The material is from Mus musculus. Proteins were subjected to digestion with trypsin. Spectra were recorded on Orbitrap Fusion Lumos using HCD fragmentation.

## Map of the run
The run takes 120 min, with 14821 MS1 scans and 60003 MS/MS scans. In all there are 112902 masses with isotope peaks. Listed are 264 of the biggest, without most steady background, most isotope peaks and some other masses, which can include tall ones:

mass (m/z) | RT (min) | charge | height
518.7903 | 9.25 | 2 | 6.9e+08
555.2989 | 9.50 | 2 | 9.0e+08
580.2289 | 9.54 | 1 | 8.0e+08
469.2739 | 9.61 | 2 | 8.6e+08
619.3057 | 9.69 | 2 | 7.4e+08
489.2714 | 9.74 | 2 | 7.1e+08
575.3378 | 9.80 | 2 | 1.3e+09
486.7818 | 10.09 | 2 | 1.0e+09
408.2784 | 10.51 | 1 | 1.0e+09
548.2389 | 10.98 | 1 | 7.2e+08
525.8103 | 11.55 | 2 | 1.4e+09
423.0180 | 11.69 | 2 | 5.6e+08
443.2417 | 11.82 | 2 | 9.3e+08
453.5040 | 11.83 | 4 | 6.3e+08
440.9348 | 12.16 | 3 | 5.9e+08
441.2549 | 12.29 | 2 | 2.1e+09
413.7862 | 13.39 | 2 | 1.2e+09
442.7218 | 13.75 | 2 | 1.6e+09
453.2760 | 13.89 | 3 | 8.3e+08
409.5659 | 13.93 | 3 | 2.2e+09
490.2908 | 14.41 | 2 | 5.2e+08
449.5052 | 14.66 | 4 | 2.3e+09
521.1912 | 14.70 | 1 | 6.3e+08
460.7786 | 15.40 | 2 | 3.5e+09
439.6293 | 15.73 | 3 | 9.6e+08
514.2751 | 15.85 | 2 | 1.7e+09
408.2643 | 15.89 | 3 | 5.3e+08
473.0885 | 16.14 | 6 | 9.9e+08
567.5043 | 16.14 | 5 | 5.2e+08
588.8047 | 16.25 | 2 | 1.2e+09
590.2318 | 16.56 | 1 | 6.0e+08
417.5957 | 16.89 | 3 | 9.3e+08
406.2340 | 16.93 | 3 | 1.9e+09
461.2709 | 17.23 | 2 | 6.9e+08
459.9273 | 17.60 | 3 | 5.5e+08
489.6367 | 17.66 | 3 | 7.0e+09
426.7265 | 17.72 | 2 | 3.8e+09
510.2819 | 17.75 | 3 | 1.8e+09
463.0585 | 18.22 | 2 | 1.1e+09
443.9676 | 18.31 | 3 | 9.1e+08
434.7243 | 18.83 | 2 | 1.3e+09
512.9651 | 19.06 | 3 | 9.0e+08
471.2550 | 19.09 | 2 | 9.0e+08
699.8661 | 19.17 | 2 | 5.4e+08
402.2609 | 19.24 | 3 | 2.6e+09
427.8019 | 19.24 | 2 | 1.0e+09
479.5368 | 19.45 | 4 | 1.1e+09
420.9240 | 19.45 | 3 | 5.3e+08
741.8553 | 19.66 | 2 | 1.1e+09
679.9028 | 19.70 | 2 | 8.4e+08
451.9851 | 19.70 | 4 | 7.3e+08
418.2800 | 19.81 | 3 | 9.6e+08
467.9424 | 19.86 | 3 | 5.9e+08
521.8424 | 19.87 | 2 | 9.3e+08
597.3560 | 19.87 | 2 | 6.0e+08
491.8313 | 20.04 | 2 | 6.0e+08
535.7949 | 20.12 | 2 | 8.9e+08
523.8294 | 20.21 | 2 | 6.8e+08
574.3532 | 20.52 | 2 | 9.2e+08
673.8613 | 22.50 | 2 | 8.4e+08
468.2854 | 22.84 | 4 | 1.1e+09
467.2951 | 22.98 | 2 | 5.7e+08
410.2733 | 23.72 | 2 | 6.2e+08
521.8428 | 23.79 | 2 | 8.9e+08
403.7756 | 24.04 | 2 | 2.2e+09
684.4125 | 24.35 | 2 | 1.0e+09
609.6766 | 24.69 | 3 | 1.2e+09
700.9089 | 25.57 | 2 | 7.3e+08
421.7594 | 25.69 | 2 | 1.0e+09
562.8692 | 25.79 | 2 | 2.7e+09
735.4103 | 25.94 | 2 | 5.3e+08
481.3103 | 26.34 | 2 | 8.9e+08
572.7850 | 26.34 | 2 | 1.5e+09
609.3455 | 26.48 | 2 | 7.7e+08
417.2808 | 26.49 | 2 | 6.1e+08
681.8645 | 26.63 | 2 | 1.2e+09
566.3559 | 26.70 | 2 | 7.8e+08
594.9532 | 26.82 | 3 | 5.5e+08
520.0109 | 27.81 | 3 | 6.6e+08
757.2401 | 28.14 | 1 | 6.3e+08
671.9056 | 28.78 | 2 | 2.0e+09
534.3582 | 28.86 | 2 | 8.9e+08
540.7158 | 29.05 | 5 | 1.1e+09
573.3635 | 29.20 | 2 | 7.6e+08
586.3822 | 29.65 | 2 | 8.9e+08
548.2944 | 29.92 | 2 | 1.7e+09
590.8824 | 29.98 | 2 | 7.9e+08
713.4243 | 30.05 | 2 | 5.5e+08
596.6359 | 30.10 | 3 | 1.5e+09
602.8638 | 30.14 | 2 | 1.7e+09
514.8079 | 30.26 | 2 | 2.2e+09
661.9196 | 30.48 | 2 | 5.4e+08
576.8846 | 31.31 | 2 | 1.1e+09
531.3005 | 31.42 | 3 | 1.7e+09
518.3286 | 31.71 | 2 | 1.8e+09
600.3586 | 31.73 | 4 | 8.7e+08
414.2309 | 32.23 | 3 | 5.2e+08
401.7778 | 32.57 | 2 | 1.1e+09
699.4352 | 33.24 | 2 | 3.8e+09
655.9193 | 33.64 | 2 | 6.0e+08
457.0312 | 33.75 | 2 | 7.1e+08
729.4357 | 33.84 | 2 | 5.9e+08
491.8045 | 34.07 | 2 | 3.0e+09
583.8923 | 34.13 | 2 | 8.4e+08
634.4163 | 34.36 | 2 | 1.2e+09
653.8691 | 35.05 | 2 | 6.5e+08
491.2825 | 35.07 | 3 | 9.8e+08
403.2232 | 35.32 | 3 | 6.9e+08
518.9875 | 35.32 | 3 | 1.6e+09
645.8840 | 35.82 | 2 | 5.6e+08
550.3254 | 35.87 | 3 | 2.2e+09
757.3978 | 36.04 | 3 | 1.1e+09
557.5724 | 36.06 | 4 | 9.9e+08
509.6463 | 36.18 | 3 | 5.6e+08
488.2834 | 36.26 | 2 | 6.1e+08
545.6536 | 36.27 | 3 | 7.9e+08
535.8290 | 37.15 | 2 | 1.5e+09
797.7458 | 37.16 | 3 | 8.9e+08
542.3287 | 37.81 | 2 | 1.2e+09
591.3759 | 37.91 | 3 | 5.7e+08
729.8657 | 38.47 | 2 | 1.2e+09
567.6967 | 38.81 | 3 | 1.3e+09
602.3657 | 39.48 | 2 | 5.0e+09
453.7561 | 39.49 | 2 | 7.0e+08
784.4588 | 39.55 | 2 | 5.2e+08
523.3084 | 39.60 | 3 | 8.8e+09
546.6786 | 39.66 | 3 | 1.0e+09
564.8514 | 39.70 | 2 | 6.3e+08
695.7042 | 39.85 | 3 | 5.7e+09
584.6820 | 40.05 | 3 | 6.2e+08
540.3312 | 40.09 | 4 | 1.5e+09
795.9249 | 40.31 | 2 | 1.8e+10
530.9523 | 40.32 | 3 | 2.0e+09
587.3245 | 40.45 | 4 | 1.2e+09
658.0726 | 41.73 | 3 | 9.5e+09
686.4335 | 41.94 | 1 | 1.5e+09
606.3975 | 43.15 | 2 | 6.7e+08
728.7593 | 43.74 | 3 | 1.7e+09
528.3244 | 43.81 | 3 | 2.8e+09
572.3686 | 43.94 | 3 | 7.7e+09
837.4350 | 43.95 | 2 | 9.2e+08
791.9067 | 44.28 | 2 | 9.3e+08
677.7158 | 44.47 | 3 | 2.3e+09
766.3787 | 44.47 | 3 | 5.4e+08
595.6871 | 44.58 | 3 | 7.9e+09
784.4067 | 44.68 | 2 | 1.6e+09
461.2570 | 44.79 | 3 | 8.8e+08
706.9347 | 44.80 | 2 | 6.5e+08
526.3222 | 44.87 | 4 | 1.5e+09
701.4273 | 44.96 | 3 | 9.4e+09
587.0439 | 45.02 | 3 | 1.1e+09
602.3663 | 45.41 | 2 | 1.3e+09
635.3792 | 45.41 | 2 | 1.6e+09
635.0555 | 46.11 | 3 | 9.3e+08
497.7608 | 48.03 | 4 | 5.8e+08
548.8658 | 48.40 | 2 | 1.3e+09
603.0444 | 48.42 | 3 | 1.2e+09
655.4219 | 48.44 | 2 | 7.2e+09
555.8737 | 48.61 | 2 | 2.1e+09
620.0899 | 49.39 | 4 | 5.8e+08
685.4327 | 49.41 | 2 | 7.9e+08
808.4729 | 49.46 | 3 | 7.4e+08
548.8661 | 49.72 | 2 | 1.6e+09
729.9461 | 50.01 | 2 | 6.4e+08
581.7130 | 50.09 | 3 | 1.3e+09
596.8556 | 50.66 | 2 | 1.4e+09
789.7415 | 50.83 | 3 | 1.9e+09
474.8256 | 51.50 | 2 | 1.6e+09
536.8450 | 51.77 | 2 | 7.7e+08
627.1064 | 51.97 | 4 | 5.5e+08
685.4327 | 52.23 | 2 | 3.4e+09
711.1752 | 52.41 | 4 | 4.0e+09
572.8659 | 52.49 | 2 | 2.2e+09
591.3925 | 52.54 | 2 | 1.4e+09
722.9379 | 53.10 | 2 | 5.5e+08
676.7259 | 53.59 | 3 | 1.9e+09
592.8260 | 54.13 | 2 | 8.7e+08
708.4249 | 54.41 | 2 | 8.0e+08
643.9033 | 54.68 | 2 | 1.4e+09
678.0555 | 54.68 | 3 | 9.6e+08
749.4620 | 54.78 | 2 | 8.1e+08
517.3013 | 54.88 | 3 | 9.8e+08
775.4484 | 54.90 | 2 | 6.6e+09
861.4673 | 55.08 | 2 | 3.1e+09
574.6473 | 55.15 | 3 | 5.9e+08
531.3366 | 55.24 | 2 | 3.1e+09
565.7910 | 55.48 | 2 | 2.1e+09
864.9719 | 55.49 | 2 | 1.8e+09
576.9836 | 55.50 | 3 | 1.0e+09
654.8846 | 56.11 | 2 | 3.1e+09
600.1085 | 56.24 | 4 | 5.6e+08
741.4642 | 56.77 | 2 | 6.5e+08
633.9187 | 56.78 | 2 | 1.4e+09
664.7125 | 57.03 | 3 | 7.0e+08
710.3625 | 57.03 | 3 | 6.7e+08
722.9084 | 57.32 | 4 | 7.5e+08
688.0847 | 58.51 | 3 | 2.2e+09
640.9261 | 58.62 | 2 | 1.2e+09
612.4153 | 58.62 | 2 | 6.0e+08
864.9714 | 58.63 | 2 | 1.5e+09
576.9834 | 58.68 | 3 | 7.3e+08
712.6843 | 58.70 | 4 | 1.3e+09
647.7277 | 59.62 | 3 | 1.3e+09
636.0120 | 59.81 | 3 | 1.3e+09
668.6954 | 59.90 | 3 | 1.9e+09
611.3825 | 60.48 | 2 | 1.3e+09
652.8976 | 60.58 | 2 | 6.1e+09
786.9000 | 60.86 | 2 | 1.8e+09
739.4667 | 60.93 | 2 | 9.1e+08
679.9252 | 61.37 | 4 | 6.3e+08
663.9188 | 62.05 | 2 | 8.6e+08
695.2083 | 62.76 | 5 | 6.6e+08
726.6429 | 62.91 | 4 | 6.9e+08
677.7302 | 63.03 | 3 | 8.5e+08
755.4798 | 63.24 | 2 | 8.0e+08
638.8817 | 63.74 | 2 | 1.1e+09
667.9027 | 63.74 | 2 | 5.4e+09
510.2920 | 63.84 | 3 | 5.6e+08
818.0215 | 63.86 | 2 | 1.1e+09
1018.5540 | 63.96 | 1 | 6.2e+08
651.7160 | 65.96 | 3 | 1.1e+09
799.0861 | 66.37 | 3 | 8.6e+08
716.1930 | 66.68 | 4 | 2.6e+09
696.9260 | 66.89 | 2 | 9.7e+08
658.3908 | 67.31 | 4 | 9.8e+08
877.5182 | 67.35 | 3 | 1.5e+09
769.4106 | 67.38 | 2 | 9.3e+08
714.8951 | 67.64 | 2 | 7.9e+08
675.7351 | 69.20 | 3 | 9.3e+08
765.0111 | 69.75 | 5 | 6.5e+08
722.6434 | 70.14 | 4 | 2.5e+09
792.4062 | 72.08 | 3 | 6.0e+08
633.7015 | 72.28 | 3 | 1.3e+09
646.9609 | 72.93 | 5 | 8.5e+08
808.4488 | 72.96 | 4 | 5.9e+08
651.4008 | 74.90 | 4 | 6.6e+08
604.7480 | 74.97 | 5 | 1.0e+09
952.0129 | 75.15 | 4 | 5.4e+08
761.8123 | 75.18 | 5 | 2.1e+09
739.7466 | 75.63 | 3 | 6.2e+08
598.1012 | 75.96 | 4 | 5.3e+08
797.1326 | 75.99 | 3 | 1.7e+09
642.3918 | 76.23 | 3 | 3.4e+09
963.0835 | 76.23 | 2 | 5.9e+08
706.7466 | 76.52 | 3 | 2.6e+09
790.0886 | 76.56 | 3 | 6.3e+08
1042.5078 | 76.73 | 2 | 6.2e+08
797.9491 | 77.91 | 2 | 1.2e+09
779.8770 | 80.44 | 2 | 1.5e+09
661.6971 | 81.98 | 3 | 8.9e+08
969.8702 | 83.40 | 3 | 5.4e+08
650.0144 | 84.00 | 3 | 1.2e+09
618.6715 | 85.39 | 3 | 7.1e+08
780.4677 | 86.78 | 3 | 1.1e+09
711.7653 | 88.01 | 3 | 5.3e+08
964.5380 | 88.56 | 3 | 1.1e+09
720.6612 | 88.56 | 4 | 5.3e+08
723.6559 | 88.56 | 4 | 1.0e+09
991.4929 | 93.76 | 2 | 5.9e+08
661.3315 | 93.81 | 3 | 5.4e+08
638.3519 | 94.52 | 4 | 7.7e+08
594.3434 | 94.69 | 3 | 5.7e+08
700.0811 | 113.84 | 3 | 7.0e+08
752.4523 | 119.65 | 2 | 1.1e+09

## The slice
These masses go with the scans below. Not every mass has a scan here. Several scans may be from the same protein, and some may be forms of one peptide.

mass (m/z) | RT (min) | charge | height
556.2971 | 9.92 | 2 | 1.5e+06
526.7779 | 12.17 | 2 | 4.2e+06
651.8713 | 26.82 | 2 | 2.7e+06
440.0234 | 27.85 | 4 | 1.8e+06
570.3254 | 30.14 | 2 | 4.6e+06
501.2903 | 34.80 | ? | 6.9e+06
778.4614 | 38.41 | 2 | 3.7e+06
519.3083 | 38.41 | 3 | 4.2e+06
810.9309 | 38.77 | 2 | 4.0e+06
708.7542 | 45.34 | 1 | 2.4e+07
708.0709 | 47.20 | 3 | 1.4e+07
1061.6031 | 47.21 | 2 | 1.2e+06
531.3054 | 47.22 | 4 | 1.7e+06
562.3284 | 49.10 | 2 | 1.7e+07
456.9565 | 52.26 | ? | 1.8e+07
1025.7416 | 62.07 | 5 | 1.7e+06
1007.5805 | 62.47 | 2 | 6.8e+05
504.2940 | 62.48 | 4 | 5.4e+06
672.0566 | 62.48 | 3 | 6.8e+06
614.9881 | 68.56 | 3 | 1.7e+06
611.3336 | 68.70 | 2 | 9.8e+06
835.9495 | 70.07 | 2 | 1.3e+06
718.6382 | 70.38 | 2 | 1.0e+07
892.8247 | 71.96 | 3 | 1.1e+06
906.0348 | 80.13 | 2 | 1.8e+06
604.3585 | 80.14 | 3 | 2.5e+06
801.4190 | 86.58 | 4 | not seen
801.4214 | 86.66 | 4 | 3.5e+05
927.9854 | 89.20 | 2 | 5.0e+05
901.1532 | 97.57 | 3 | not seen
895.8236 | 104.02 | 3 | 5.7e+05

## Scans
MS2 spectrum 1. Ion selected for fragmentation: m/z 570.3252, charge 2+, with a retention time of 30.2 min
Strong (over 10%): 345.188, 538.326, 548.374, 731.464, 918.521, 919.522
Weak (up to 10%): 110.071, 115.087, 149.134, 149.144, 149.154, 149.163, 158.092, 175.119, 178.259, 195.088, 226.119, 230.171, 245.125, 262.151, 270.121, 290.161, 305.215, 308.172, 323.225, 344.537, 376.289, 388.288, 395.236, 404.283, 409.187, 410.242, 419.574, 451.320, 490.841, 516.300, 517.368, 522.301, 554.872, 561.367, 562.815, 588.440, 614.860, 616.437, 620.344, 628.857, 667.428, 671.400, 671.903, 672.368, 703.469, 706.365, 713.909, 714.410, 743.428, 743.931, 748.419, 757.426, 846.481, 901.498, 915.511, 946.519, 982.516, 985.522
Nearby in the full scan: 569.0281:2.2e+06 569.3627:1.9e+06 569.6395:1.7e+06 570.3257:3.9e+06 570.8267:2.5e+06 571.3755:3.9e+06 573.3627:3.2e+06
Leading candidate: [TMTpro]-VLVDM[Oxidation]SR
Confidence: 0.99
Also possible: n/a
From: T-complex protein 1 subunit beta (Cct2, P80314)
Peak annotations: y1-NH3 158.092, y1 175.119, y2-NH3 245.125, y2 262.151, tag ion 305.215, y3-CH4SO 345.188, a1 376.289, b1 404.283, y3 409.187, b2 517.368, precursor-CH4SO^2 538.326, a3 588.440, b3 616.437, y6-CH4SO 672.368, a4 703.469, b4 731.464

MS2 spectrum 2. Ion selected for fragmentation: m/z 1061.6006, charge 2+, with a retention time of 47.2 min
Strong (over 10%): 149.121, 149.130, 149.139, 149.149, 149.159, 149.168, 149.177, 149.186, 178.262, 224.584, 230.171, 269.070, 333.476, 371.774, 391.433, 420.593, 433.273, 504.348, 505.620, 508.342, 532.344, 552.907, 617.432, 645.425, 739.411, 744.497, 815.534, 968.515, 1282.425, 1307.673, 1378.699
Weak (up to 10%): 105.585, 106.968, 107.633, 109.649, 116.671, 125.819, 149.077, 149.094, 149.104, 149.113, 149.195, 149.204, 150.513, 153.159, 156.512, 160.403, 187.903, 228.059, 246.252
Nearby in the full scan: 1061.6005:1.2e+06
Leading candidate: [TMTpro]-QVLVAPGNAGTAC[Carbamidomethyl]AGK[TMTpro]
Confidence: 0.99
Also possible: n/a
From: Trifunctional purine biosynthetic protein adenosine-3 (Gart, Q64737)
Peak annotations: b1 433.273, a2 504.348, y2 508.342, b2 532.344, a3 617.432, b3 645.425, y4 739.411, b4 744.497, b5 815.534, y7 968.515, y11 1307.673, y12 1378.699

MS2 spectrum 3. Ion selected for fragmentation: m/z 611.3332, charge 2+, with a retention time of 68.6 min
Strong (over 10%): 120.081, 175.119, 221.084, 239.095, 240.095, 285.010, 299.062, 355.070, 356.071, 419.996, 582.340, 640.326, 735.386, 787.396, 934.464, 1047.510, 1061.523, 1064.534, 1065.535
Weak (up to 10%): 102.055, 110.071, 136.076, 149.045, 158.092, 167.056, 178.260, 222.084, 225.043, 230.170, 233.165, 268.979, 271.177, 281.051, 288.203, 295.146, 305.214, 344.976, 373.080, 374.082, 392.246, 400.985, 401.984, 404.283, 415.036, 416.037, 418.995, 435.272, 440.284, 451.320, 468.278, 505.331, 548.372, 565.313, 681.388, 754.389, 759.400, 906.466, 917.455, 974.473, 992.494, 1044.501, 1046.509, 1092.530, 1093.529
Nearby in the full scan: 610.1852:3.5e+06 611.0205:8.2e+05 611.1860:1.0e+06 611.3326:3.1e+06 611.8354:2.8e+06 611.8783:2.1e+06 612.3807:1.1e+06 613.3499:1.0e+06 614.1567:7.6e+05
Leading candidate: [TMTpro]-YGDFFIR
Confidence: 0.99
Also possible: n/a
From: Eukaryotic translation initiation factor 3 subunit L (Eif3l, Q8QZY1)
Peak annotations: imm(F) 120.081, imm(Y) 136.076, y1-NH3 158.092, y1 175.119, y2-NH3 271.177, y2 288.203, tag ion 305.214, y3 435.272, a1 440.284, b1 468.278, y4-NH3 565.313, y4 582.340, b3 640.326, y6 754.389, a4 759.400, b4 787.396, a5 906.466, b5 934.464

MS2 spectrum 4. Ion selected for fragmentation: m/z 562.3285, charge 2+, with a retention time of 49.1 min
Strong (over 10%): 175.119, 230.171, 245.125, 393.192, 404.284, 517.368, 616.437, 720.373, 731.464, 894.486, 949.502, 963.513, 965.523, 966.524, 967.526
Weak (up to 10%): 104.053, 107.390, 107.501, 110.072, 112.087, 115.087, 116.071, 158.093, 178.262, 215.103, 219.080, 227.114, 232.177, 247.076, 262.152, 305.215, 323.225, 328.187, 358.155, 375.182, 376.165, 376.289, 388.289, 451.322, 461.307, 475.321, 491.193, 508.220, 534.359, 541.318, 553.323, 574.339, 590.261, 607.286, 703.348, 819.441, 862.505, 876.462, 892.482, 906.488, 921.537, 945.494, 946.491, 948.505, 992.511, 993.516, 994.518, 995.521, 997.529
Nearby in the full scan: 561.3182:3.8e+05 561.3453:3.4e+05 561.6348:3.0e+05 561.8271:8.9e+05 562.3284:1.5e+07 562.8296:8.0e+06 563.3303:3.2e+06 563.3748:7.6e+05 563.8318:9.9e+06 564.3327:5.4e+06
Relative to scan 1, this peptide measures about 15.99 Da lighter. Recurring here: that scan's b1, b2, b3, b4, y1 and y2. Moved by the same mass: that scan's y3 to 393.192.
Leading candidate: [TMTpro]-VLVDMSR
Confidence: 0.99
Also possible: n/a
From: T-complex protein 1 subunit beta (Cct2, P80314)
Peak annotations: imm(M) 104.053, imm(R-NH3) 112.087, y1-NH3 158.093, y1 175.119, VD internal 215.103, MS internal 219.080, y2-NH3 245.125, DM internal 247.076, y2 262.152, tag ion 305.215, LVD internal 328.187, y3-H2O 375.182, y3-NH3 376.165, a1 376.289, y3 393.192, b1 404.284, y4-NH3 491.193, y4 508.220, b2 517.368, precursor-H2O^2 553.323, y5-NH3 590.261, y5 607.286, b3 616.437, y6-NH3 703.348, y6 720.373, b4 731.464, b5 862.505

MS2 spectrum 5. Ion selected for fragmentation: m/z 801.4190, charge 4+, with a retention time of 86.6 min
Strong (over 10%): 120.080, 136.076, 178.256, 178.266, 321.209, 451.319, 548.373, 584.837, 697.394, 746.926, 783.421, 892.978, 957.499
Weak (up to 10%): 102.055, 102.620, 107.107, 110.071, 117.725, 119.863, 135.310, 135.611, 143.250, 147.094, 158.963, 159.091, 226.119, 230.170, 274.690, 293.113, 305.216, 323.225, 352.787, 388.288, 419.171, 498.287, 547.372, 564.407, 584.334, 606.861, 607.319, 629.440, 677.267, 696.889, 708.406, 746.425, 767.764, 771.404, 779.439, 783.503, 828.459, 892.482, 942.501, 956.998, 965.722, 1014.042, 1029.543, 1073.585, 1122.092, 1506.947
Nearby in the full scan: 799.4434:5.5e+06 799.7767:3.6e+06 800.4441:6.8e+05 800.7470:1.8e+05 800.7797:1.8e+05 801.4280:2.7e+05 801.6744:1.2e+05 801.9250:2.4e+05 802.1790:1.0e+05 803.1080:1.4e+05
Leading candidate: [TMTpro]-MQK[TMTpro]GDPQVYEELFSYAC[Carbamidomethyl]PK[TMTpro]
Confidence: 0.90
Also possible: n/a
From: Eukaryotic translation initiation factor 3 subunit L (Eif3l, Q8QZY1)
Peak annotations: imm(E) 102.055, imm(F) 120.080, imm(Y) 136.076, PQ internal 226.119, y2^2 274.690, YE internal 293.113, tag ion 305.216, y1 451.319, y2 548.373, b5^2 584.837, b7^2 697.394, y3 708.406, b8^2 746.926, y4 779.439, b9^2 828.459, b10^2 892.978, y5 942.501, b11^2 957.499, b12^2 1014.042, y6 1029.543, b14-H2O^2 1122.092

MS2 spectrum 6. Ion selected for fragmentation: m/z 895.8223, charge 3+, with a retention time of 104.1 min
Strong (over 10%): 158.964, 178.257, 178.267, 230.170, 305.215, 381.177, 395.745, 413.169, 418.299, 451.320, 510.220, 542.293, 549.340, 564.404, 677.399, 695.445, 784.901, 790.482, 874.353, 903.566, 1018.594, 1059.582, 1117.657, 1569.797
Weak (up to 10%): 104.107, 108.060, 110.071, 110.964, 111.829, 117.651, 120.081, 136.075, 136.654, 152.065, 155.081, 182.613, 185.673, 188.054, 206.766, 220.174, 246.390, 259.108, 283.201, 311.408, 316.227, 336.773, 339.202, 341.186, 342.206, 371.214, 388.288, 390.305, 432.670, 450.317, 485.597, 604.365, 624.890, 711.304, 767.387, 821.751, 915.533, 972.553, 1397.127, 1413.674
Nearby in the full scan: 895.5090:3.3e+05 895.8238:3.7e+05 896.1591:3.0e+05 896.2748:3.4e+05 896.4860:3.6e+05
Leading candidate: [TMTpro]-IMQLLDVPPGEESGGYMIK[TMTpro]
Confidence: 0.99
Also possible: n/a
From: Phenylalanine--tRNA ligase beta subunit (Farsb, Q9WUA2)
Peak annotations: imm(Y) 136.075, PG internal 155.081, tag ion 305.215, PPGE internal 381.177, a1 390.305, PGEE internal 413.169, b1 418.299, y1 451.320, PPGEE internal 510.220, b2 549.340, y2 564.404, b3 677.399, y3 695.445, y12^2 784.901, b4 790.482, b5 903.566, y5 915.533, y6 972.553, b6 1018.594, y7 1059.582, b7 1117.657

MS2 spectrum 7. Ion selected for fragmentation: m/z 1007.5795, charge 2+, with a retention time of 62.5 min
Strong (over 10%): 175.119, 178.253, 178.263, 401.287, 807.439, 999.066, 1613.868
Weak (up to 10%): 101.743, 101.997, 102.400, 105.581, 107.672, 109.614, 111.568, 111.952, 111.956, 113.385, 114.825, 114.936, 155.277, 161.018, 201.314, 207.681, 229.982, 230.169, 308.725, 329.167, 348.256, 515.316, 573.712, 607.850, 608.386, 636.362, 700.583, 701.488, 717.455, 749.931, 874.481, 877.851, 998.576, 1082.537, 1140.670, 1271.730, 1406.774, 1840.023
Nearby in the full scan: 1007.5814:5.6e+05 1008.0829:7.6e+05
Leading candidate: [TMTpro]-FRHENIIGINDIIR
Confidence: 0.99
Also possible: n/a
From: Mitogen-activated protein kinase 1 (Mapk1, P63085)
Peak annotations: y1 175.119, y3 401.287, b7^2 607.850, b2 608.386, b8^2 636.362, a3 717.455, b10^2 749.931, b11^2 807.439, b4 874.481, precursor-H2O^2 998.576, precursor-NH3^2 999.066, y10 1140.670, b8 1271.730, y12 1406.774, b11 1613.868, b13 1840.023

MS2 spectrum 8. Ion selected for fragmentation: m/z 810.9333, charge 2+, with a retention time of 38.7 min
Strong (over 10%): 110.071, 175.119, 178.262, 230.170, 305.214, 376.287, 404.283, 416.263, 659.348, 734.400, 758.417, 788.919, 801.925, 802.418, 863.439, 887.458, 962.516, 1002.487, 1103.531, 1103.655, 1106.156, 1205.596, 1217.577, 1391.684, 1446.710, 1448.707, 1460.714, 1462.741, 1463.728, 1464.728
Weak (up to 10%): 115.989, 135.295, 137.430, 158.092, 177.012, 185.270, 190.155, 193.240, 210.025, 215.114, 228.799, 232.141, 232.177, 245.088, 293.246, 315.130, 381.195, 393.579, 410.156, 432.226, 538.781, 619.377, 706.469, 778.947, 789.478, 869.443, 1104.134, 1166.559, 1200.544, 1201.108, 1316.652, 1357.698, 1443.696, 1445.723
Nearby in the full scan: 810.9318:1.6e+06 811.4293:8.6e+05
Leading candidate: [TMTpro]-VNTDEVGGEALGR
Confidence: 0.75
Also possible: n/a
Peak annotations: y1-NH3 158.092, y1 175.119, y2-NH3 215.114, y2 232.141, tag ion 305.214, GGEA internal 315.130, a1 376.287, b1 404.283, y4 416.263, b3 619.377, y7 659.348, b4 734.400, y8 758.417, precursor-H2O^2 801.925, precursor-NH3^2 802.418, b5 863.439, y9-H2O 869.443, y9 887.458, b6 962.516, y10 1002.487, y11 1103.531, y12-NH3 1200.544, b9 1205.596, y12 1217.577

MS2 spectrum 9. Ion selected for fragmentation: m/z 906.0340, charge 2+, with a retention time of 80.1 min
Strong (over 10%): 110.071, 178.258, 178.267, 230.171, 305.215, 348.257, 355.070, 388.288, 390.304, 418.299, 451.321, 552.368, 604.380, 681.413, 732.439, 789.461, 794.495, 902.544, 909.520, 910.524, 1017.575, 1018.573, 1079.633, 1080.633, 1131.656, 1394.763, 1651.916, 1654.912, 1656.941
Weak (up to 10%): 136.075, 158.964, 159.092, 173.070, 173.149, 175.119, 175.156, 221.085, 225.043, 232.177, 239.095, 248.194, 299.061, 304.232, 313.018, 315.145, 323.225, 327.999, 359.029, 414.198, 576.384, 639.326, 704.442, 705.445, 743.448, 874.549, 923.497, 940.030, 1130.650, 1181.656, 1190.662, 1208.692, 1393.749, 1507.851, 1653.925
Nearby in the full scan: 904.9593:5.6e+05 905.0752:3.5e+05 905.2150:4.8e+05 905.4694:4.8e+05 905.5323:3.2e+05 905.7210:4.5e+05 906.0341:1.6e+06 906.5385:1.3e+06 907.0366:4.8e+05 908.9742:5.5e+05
Leading candidate: [TMTpro]-IWQGIDIETK[TMTpro]
Confidence: 0.99
Also possible: n/a
From: Calcineurin B homologous protein 3 (Tesc, Q9JKL5)
Peak annotations: imm(W) 159.092, tag ion 305.215, WQ internal 315.145, a1 390.304, QGID internal 414.198, b1 418.299, y1 451.321, y2 552.368, a2 576.384, b2 604.380, y3 681.413, a3 704.442, b3 732.439, b4 789.461, y4 794.495, a5 874.549, b5 902.544, y5 909.520, y5 isotope 910.524, b6 1017.575, y7 1079.633, y7 isotope 1080.633, b7 1130.650, y8-NH3 1190.662, y9 1393.749

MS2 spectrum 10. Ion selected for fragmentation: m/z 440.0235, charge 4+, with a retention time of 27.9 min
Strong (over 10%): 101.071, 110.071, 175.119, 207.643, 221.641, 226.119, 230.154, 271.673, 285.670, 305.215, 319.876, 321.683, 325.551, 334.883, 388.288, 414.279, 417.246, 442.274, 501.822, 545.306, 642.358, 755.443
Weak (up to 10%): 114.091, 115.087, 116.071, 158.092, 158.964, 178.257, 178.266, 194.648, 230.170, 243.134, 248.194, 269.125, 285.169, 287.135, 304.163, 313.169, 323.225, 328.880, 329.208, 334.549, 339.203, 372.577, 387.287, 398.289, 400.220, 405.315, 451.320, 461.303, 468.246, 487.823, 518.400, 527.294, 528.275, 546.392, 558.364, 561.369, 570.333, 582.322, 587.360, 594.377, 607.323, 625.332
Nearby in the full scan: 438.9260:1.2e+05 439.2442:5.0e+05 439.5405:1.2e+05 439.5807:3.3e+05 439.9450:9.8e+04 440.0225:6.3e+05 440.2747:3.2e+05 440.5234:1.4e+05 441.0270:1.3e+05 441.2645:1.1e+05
Leading candidate: [TMTpro]-HQK[TMTpro]LPQLER
Confidence: 0.99
Also possible: n/a
From: Trifunctional purine biosynthetic protein adenosine-3 (Gart, Q64737)
Peak annotations: imm(Q) 101.071, imm(H) 110.071, y1-NH3 158.092, y1 175.119, b1^2 221.641, PQ internal 226.119, LE internal 243.134, b2^2 285.670, y2-NH3 287.135, y2 304.163, tag ion 305.215, y5-NH3^2 313.169, y5^2 321.683, b3^3 334.883, LPQ internal 339.203, b4^3 372.577, y3-NH3 400.220, a1 414.279, y3 417.246, b1 442.274, PQLE internal 468.246, b3^2 501.822, K[TMTpro]L-CO internal 518.400, y4-H2O 527.294, y4-NH3 528.275, y4 545.306, K[TMTpro]L internal 546.392, b4^2 558.364, QK[TMTpro] internal 561.369, b2 570.333, y7^2 594.377, y5-NH3 625.332, y5 642.358, y6 755.443

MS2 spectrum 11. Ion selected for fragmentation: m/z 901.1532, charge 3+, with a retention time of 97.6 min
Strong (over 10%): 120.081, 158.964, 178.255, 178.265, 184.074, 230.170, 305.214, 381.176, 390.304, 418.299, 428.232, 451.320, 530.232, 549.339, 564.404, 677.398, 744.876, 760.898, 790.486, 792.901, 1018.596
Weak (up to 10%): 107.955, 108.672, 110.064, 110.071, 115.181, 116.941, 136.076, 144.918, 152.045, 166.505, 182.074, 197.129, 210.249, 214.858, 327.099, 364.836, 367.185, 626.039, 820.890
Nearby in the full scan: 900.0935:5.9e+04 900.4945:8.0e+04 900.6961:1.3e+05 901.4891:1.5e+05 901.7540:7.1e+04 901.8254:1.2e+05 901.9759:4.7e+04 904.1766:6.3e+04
Relative to scan 6, the neutral mass is about 15.99 Da heavier. Recurring here: scan 6's b1, b2, b3, b4, b6, y1 and y2. Shifted by that mass, divided by the ion's charge: that scan's y12^2 to 792.901.
Leading candidate: [TMTpro]-IMQLLDVPPGEESGGYM[Oxidation]IK[TMTpro]
Confidence: 0.90
Also possible: n/a
From: Phenylalanine--tRNA ligase beta subunit (Farsb, Q9WUA2)
Peak annotations: imm(Y) 136.076, tag ion 305.214, PPGE internal 381.176, a1 390.304, b1 418.299, y1 451.320, b2 549.339, y2 564.404, b3 677.398, y12-CH4SO^2 760.898, b4 790.486, y12^2 792.901, b6 1018.596

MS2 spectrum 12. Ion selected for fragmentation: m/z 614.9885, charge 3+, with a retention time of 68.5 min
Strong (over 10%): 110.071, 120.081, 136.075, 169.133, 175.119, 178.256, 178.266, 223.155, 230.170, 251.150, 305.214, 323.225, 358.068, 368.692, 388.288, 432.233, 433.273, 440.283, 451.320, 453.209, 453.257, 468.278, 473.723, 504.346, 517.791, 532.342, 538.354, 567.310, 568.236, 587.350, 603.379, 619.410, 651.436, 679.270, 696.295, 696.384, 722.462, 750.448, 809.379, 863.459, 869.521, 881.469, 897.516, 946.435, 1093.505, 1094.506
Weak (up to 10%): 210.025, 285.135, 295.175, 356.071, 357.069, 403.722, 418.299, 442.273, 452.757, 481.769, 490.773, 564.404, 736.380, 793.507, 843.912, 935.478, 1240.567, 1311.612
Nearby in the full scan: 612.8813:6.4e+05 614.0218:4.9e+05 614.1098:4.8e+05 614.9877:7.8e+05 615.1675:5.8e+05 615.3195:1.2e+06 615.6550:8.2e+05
Leading candidate: [TMTpro]-AGVAFFHLQDYDR
Confidence: 0.99
Also possible: n/a
From: Tetratricopeptide repeat protein 9C (Ttc9c, Q810A3)
Peak annotations: imm(H) 110.071, imm(F) 120.081, imm(Y) 136.075, y1 175.119, HL-CO internal 223.155, HL internal 251.150, FH internal 285.135, tag ion 305.214, b2 433.273, y3 453.209, y7^2 473.723, a3 504.346, b7^2 517.791, b3 532.342, y4 568.236, b4 603.379, y5-NH3 679.270, y5 696.295, b5 750.448, y6 809.379, a6 869.521, b6 897.516, y7 946.435, y8 1093.505, y8 isotope 1094.506, y9 1240.567, y10 1311.612

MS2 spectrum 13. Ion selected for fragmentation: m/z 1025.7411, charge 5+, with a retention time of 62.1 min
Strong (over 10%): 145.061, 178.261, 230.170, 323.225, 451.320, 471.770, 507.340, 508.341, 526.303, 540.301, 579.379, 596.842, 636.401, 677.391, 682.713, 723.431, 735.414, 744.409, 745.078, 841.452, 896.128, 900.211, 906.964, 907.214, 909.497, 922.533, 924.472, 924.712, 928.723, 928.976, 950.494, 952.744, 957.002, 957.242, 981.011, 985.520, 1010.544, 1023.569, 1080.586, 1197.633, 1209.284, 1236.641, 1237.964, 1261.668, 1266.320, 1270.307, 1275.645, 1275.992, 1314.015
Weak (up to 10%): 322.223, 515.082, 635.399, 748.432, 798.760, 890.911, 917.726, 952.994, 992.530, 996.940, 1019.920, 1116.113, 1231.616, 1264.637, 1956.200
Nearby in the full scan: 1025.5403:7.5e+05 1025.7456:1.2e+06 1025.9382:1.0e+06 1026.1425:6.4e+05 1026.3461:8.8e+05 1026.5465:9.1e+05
Leading candidate: unidentified

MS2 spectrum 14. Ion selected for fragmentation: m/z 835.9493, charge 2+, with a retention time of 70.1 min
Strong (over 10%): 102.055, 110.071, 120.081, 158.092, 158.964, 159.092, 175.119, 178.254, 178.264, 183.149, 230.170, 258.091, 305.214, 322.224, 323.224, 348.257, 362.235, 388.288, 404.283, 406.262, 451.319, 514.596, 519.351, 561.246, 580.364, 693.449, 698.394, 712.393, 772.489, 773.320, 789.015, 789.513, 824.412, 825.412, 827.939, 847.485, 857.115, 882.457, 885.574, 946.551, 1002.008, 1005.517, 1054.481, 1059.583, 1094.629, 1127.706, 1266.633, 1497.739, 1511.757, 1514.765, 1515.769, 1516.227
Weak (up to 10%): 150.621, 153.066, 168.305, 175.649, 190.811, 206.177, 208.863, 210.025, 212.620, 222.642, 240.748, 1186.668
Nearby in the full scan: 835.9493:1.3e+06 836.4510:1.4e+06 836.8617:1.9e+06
Leading candidate: [TMTpro]-TIVNDVFQGSMR
Confidence: 0.75
Also possible: n/a
From: Ubiquitin carboxyl-terminal hydrolase 39 (Usp39, Q3TIX9), if the peptide is right
Peak annotations: imm(F) 120.081, y1-NH3 158.092, y1 175.119, tag ion 305.214, b1 406.262, b2 519.351, y5-NH3 561.246, y7 824.412, b5 847.485, b6 946.551

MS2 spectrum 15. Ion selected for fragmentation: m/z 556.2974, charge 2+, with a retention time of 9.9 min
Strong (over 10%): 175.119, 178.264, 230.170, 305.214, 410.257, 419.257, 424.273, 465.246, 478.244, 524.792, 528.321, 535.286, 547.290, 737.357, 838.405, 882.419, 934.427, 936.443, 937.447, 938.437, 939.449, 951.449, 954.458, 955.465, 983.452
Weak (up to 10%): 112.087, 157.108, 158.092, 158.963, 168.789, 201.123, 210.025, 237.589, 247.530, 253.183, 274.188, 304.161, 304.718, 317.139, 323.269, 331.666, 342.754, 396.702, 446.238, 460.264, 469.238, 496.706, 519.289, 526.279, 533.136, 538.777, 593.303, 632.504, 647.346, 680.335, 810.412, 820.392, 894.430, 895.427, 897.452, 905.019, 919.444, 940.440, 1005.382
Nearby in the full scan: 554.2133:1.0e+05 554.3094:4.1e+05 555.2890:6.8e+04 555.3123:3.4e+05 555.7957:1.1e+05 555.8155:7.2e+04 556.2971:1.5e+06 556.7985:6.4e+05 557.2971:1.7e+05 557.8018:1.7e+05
Leading candidate: [TMTpro]-C[Carbamidomethyl]QSGTVR
Confidence: 0.99
Also possible: n/a
From: Synaptojanin-1 (Synj1, Q8CHC4)
Peak annotations: imm(R-NH3) 112.087, y1-H2O 157.108, y1-NH3 158.092, y1 175.119, y2 274.188, tag ion 305.214, b1 465.246, y5 519.289, precursor-H2O^2 547.290, b2 593.303, y6 647.346, b3 680.335, b4 737.357, a5 810.412, b5-H2O 820.392, b5 838.405

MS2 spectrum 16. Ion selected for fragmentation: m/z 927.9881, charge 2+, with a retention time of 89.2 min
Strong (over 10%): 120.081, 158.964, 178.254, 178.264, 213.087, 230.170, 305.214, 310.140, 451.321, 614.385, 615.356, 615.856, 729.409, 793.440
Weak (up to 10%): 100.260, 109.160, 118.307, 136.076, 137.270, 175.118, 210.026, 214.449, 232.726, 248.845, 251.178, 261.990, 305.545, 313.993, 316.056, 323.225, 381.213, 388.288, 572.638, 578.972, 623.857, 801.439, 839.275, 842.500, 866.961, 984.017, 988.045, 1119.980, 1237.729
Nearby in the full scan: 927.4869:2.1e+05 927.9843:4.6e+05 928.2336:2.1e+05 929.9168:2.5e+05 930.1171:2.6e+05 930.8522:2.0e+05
Leading candidate: unknown

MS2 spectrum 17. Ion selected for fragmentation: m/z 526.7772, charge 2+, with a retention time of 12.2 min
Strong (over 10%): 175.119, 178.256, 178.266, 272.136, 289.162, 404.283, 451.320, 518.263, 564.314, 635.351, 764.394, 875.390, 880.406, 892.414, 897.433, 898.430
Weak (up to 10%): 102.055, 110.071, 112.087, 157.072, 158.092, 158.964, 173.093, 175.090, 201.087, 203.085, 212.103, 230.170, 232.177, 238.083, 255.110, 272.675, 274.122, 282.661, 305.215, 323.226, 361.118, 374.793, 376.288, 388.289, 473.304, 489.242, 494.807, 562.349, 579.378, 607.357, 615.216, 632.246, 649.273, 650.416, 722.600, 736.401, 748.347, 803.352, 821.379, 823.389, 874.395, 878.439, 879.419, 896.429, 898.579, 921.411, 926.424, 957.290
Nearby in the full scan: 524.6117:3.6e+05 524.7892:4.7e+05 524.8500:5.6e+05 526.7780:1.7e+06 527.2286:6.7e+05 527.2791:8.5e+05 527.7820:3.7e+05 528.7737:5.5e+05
Leading candidate: [TMTpro]-VC[Carbamidomethyl]AEGGR
Confidence: 0.95
Also possible: n/a
From: choline-phosphate cytidylyltransferase (Pcyt1a, D3Z3T5)
Peak annotations: imm(E) 102.055, imm(R-NH3) 112.087, y1-NH3 158.092, y1 175.119, y3-NH3 272.136, y3 289.162, tag ion 305.215, C[Carbamidomethyl]AE internal 361.118, a1 376.288, b1 404.283, y5 489.242, precursor-NH3^2 518.263, b2 564.314, a3 607.357, y6-NH3 632.246, b3 635.351, y6 649.273, a4 736.401, b4 764.394, b6 878.439

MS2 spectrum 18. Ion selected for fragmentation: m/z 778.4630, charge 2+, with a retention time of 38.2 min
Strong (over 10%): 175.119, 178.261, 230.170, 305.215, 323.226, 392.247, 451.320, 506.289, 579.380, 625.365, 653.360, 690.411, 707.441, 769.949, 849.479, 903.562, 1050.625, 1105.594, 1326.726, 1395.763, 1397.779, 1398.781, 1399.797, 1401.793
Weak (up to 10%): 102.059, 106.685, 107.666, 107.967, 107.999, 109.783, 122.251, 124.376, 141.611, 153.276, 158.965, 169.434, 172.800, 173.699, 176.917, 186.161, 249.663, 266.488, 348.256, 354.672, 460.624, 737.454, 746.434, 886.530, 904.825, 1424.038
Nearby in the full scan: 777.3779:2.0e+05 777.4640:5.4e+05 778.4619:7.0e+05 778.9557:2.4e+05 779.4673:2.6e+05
Leading candidate: [TMTpro]-SNFPVQQK[TMTpro]
Confidence: 0.99
Also possible: n/a
From: Trifunctional purine biosynthetic protein adenosine-3 (Gart, Q64737)
Peak annotations: tag ion 305.215, b1 392.247, y1 451.320, b2 506.289, y2 579.380, a3 625.365, b3 653.360, y3-NH3 690.411, y3 707.441, precursor-NH3^2 769.949, b5 849.479, y5-NH3 886.530, y5 903.562, y6 1050.625, b7 1105.594

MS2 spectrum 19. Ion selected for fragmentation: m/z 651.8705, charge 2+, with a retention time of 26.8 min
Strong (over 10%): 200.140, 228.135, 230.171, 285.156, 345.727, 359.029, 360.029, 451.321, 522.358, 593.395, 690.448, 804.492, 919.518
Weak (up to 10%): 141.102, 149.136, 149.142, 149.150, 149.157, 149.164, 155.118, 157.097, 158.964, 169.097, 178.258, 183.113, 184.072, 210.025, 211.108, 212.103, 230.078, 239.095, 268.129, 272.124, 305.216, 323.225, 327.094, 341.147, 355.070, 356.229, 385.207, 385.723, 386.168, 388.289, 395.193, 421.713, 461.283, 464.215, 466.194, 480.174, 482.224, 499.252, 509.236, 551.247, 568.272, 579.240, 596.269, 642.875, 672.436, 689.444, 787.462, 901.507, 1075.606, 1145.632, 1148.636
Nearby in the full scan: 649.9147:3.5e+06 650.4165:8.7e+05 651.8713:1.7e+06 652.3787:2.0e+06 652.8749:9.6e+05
Leading candidate: NIGVDNPAAK[TMTpro]
Confidence: 0.99
Also possible: n/a
From: T-complex protein 1 subunit beta (Cct2, P80314)
Peak annotations: PA-CO internal 141.102, GV internal 157.097, PA internal 169.097, a2 200.140, b2-NH3 211.108, NP internal 212.103, b2 228.135, DN internal 230.078, b3-NH3 268.129, GVD internal 272.124, b3 285.156, tag ion 305.216, IGVD internal 385.207, GVDN internal 386.168, y1 451.321, b5-NH3 482.224, b5 499.252, y2 522.358, y3 593.395, b6-NH3 596.269, y4-H2O 672.436, y4 690.448, y5-NH3 787.462, y5 804.492, y6-H2O 901.507, y6 919.518, y8 1075.606

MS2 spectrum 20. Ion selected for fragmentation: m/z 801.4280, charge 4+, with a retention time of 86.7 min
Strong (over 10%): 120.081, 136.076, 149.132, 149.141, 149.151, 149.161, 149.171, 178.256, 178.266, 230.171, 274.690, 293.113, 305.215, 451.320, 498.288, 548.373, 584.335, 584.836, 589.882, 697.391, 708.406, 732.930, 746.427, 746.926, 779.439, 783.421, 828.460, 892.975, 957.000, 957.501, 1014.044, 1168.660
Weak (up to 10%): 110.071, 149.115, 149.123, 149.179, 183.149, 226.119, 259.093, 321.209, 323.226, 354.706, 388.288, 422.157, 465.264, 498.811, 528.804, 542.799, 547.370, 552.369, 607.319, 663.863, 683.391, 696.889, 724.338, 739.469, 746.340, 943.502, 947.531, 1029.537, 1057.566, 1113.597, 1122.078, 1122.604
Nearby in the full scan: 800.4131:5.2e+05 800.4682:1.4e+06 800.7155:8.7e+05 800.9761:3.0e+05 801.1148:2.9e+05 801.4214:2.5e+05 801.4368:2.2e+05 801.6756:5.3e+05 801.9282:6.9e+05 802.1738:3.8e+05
The same precursor as scan 5 and at about the same time. Shared peaks include that scan's b11^2, b12^2, y1, y2, y2^2, y3, y4 and y6.
Leading candidate: [TMTpro]-MQK[TMTpro]GDPQVYEELFSYAC[Carbamidomethyl]PK[TMTpro]
Confidence: 0.99
Also possible: n/a
From: Eukaryotic translation initiation factor 3 subunit L (Eif3l, Q8QZY1)
Peak annotations: imm(F) 120.081, imm(Y) 136.076, PQ internal 226.119, EE internal 259.093, y2^2 274.690, YE internal 293.113, tag ion 305.215, y3^2 354.706, YEE internal 422.157, y1 451.320, b3^2 498.811, y2 548.373, b5^2 584.836, b7^2 697.391, y3 708.406, PQVYEE internal 746.340, b8^2 746.926, y4 779.439, b9^2 828.460, b10^2 892.975, b11^2 957.501, b12^2 1014.044, y6 1029.537, b14-H2O^2 1122.078, b5 1168.660

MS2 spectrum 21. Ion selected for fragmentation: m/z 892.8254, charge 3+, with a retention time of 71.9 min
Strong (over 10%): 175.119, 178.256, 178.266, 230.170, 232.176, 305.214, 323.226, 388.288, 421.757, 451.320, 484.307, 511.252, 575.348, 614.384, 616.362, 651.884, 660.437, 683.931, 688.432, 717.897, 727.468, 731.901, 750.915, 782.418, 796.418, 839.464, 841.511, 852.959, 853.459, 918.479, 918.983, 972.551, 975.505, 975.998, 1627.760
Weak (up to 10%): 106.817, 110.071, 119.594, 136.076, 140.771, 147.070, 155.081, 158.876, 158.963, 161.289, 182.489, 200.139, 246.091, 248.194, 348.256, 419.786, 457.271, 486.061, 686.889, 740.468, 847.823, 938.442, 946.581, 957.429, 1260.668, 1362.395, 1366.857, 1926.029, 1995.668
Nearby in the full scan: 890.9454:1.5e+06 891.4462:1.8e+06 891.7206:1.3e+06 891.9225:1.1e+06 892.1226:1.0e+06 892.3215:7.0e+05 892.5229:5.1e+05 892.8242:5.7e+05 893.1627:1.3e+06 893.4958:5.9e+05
Leading candidate: [TMTpro]-TK[TMTpro]EYTAC[Carbamidomethyl]ELMNIYK[TMTpro]
Confidence: 0.99
Also possible: n/a
From: Phenylalanine--tRNA ligase beta subunit (Farsb, Q9WUA2)
Peak annotations: imm(Y) 136.076, MN internal 246.091, tag ion 305.214, b2^2 419.786, y1 451.320, b3^2 484.307, y2 614.384, b5^2 616.362, b6^2 651.884, y3 727.468, b7^2 731.901, b8^2 796.418, y4 841.511, b9^2 852.959, b9^2 isotope 853.459, b10^2 918.479, b10^2 isotope 918.983, y5 972.551, b11^2 975.505

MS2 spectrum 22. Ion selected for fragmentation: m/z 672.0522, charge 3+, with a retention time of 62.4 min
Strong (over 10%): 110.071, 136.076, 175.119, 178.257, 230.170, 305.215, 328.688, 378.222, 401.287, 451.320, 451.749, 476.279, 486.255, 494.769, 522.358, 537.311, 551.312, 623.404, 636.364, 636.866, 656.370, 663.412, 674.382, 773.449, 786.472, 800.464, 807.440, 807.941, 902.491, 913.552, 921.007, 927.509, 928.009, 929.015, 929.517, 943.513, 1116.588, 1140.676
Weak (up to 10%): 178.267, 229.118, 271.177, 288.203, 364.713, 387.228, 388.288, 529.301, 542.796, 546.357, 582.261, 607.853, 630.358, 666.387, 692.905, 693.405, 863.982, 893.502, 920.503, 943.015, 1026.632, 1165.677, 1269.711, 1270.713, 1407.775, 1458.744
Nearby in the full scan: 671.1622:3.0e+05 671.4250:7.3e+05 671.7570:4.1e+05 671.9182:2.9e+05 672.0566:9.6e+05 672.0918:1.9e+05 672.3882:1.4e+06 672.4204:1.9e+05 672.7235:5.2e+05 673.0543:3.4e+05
The same neutral mass as scan 7, in a different charge state and at about the same time. Recurring here: that scan's b7^2, b8^2, b11^2, y1, y3 and y10.
Leading candidate: [TMTpro]-FRHENIIGINDIIR
Confidence: 0.90
Also possible: n/a
From: Mitogen-activated protein kinase 1 (Mapk1, P63085)
Peak annotations: imm(H) 110.071, y1 175.119, y2-NH3 271.177, y2 288.203, tag ion 305.215, b3-NH3^2 364.713, y3 401.287, b5-NH3^2 486.255, b5^2 494.769, b6-NH3^2 542.796, b6^2 551.312, b7^2 607.853, y5 630.358, b8^2 636.364, b8^2 isotope 636.866, precursor-NH3^3 666.387, b9^2 692.905, b9^2 isotope 693.405, y7 800.464, b11^2 807.440, b11^2 isotope 807.941, b12^2 863.982, y8 913.552, y9 1026.632, y10 1140.676, y11 1269.711, y11 isotope 1270.713

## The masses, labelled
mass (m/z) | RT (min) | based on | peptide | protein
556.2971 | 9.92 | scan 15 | [TMTpro]-C[Carbamidomethyl]QSGTVR | Synj1
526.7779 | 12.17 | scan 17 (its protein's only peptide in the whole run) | [TMTpro]-VC[Carbamidomethyl]AEGGR | Pcyt1a (rests on one peptide)
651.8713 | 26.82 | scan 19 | NIGVDNPAAK[TMTpro] | Cct2
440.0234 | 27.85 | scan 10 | [TMTpro]-HQK[TMTpro]LPQLER | Gart
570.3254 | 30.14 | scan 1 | [TMTpro]-VLVDM[Oxidation]SR | Cct2
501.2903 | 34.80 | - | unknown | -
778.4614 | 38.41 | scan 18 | [TMTpro]-SNFPVQQK[TMTpro] | Gart
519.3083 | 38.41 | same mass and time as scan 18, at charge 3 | [TMTpro]-SNFPVQQK[TMTpro] | Gart
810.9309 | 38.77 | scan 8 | [TMTpro]-VNTDEVGGEALGR (uncertain) | -
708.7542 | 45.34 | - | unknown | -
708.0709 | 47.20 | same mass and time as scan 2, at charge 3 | [TMTpro]-QVLVAPGNAGTAC[Carbamidomethyl]AGK[TMTpro] | Gart
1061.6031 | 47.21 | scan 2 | [TMTpro]-QVLVAPGNAGTAC[Carbamidomethyl]AGK[TMTpro] | Gart
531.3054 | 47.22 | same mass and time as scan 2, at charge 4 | [TMTpro]-QVLVAPGNAGTAC[Carbamidomethyl]AGK[TMTpro] | Gart
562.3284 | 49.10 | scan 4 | [TMTpro]-VLVDMSR | Cct2
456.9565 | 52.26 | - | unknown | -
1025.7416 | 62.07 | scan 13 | unknown | -
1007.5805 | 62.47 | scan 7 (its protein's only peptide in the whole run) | [TMTpro]-FRHENIIGINDIIR | Mapk1 (rests on one peptide)
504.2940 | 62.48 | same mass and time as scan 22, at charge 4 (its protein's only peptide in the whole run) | [TMTpro]-FRHENIIGINDIIR | Mapk1 (rests on one peptide)
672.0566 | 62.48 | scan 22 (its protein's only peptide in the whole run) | [TMTpro]-FRHENIIGINDIIR | Mapk1 (rests on one peptide)
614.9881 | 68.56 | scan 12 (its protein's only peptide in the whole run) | [TMTpro]-AGVAFFHLQDYDR | Ttc9c (rests on one peptide)
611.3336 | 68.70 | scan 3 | [TMTpro]-YGDFFIR | Eif3l
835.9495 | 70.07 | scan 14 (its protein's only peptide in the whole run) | [TMTpro]-TIVNDVFQGSMR (uncertain) | Usp39, if the peptide is right (rests on one peptide)
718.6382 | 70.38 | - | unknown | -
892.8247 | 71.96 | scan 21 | [TMTpro]-TK[TMTpro]EYTAC[Carbamidomethyl]ELMNIYK[TMTpro] | Farsb
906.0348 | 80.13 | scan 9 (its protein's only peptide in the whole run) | [TMTpro]-IWQGIDIETK[TMTpro] | Tesc (rests on one peptide)
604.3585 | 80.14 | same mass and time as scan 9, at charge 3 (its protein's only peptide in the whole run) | [TMTpro]-IWQGIDIETK[TMTpro] | Tesc (rests on one peptide)
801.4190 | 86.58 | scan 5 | [TMTpro]-MQK[TMTpro]GDPQVYEELFSYAC[Carbamidomethyl]PK[TMTpro] | Eif3l
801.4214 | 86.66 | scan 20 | [TMTpro]-MQK[TMTpro]GDPQVYEELFSYAC[Carbamidomethyl]PK[TMTpro] | Eif3l
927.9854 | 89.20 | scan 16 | unknown | -
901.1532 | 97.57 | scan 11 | [TMTpro]-IMQLLDVPPGEESGGYM[Oxidation]IK[TMTpro] | Farsb
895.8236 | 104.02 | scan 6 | [TMTpro]-IMQLLDVPPGEESGGYMIK[TMTpro] | Farsb

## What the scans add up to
- Scans 1, 4 and 19: 2 peptides of T-complex protein 1 subunit beta (Cct2, P80314). These scans cover residues 73-89 of its 535 residues.
- Scans 2, 10 and 18: 3 peptides of Trifunctional purine biosynthetic protein adenosine-3 (Gart, Q64737). These scans cover residues 29-44, 596-604 and 799-806 of its 1010 residues.
- Scans 3, 5 and 20: 2 peptides of Eukaryotic translation initiation factor 3 subunit L (Eif3l, Q8QZY1). These scans cover residues 401-419 and 539-545 of its 564 residues.
- Scans 6, 11 and 21: 2 peptides of Phenylalanine--tRNA ligase beta subunit (Farsb, Q9WUA2). These scans cover residues 189-202 and 518-536 of its 589 residues.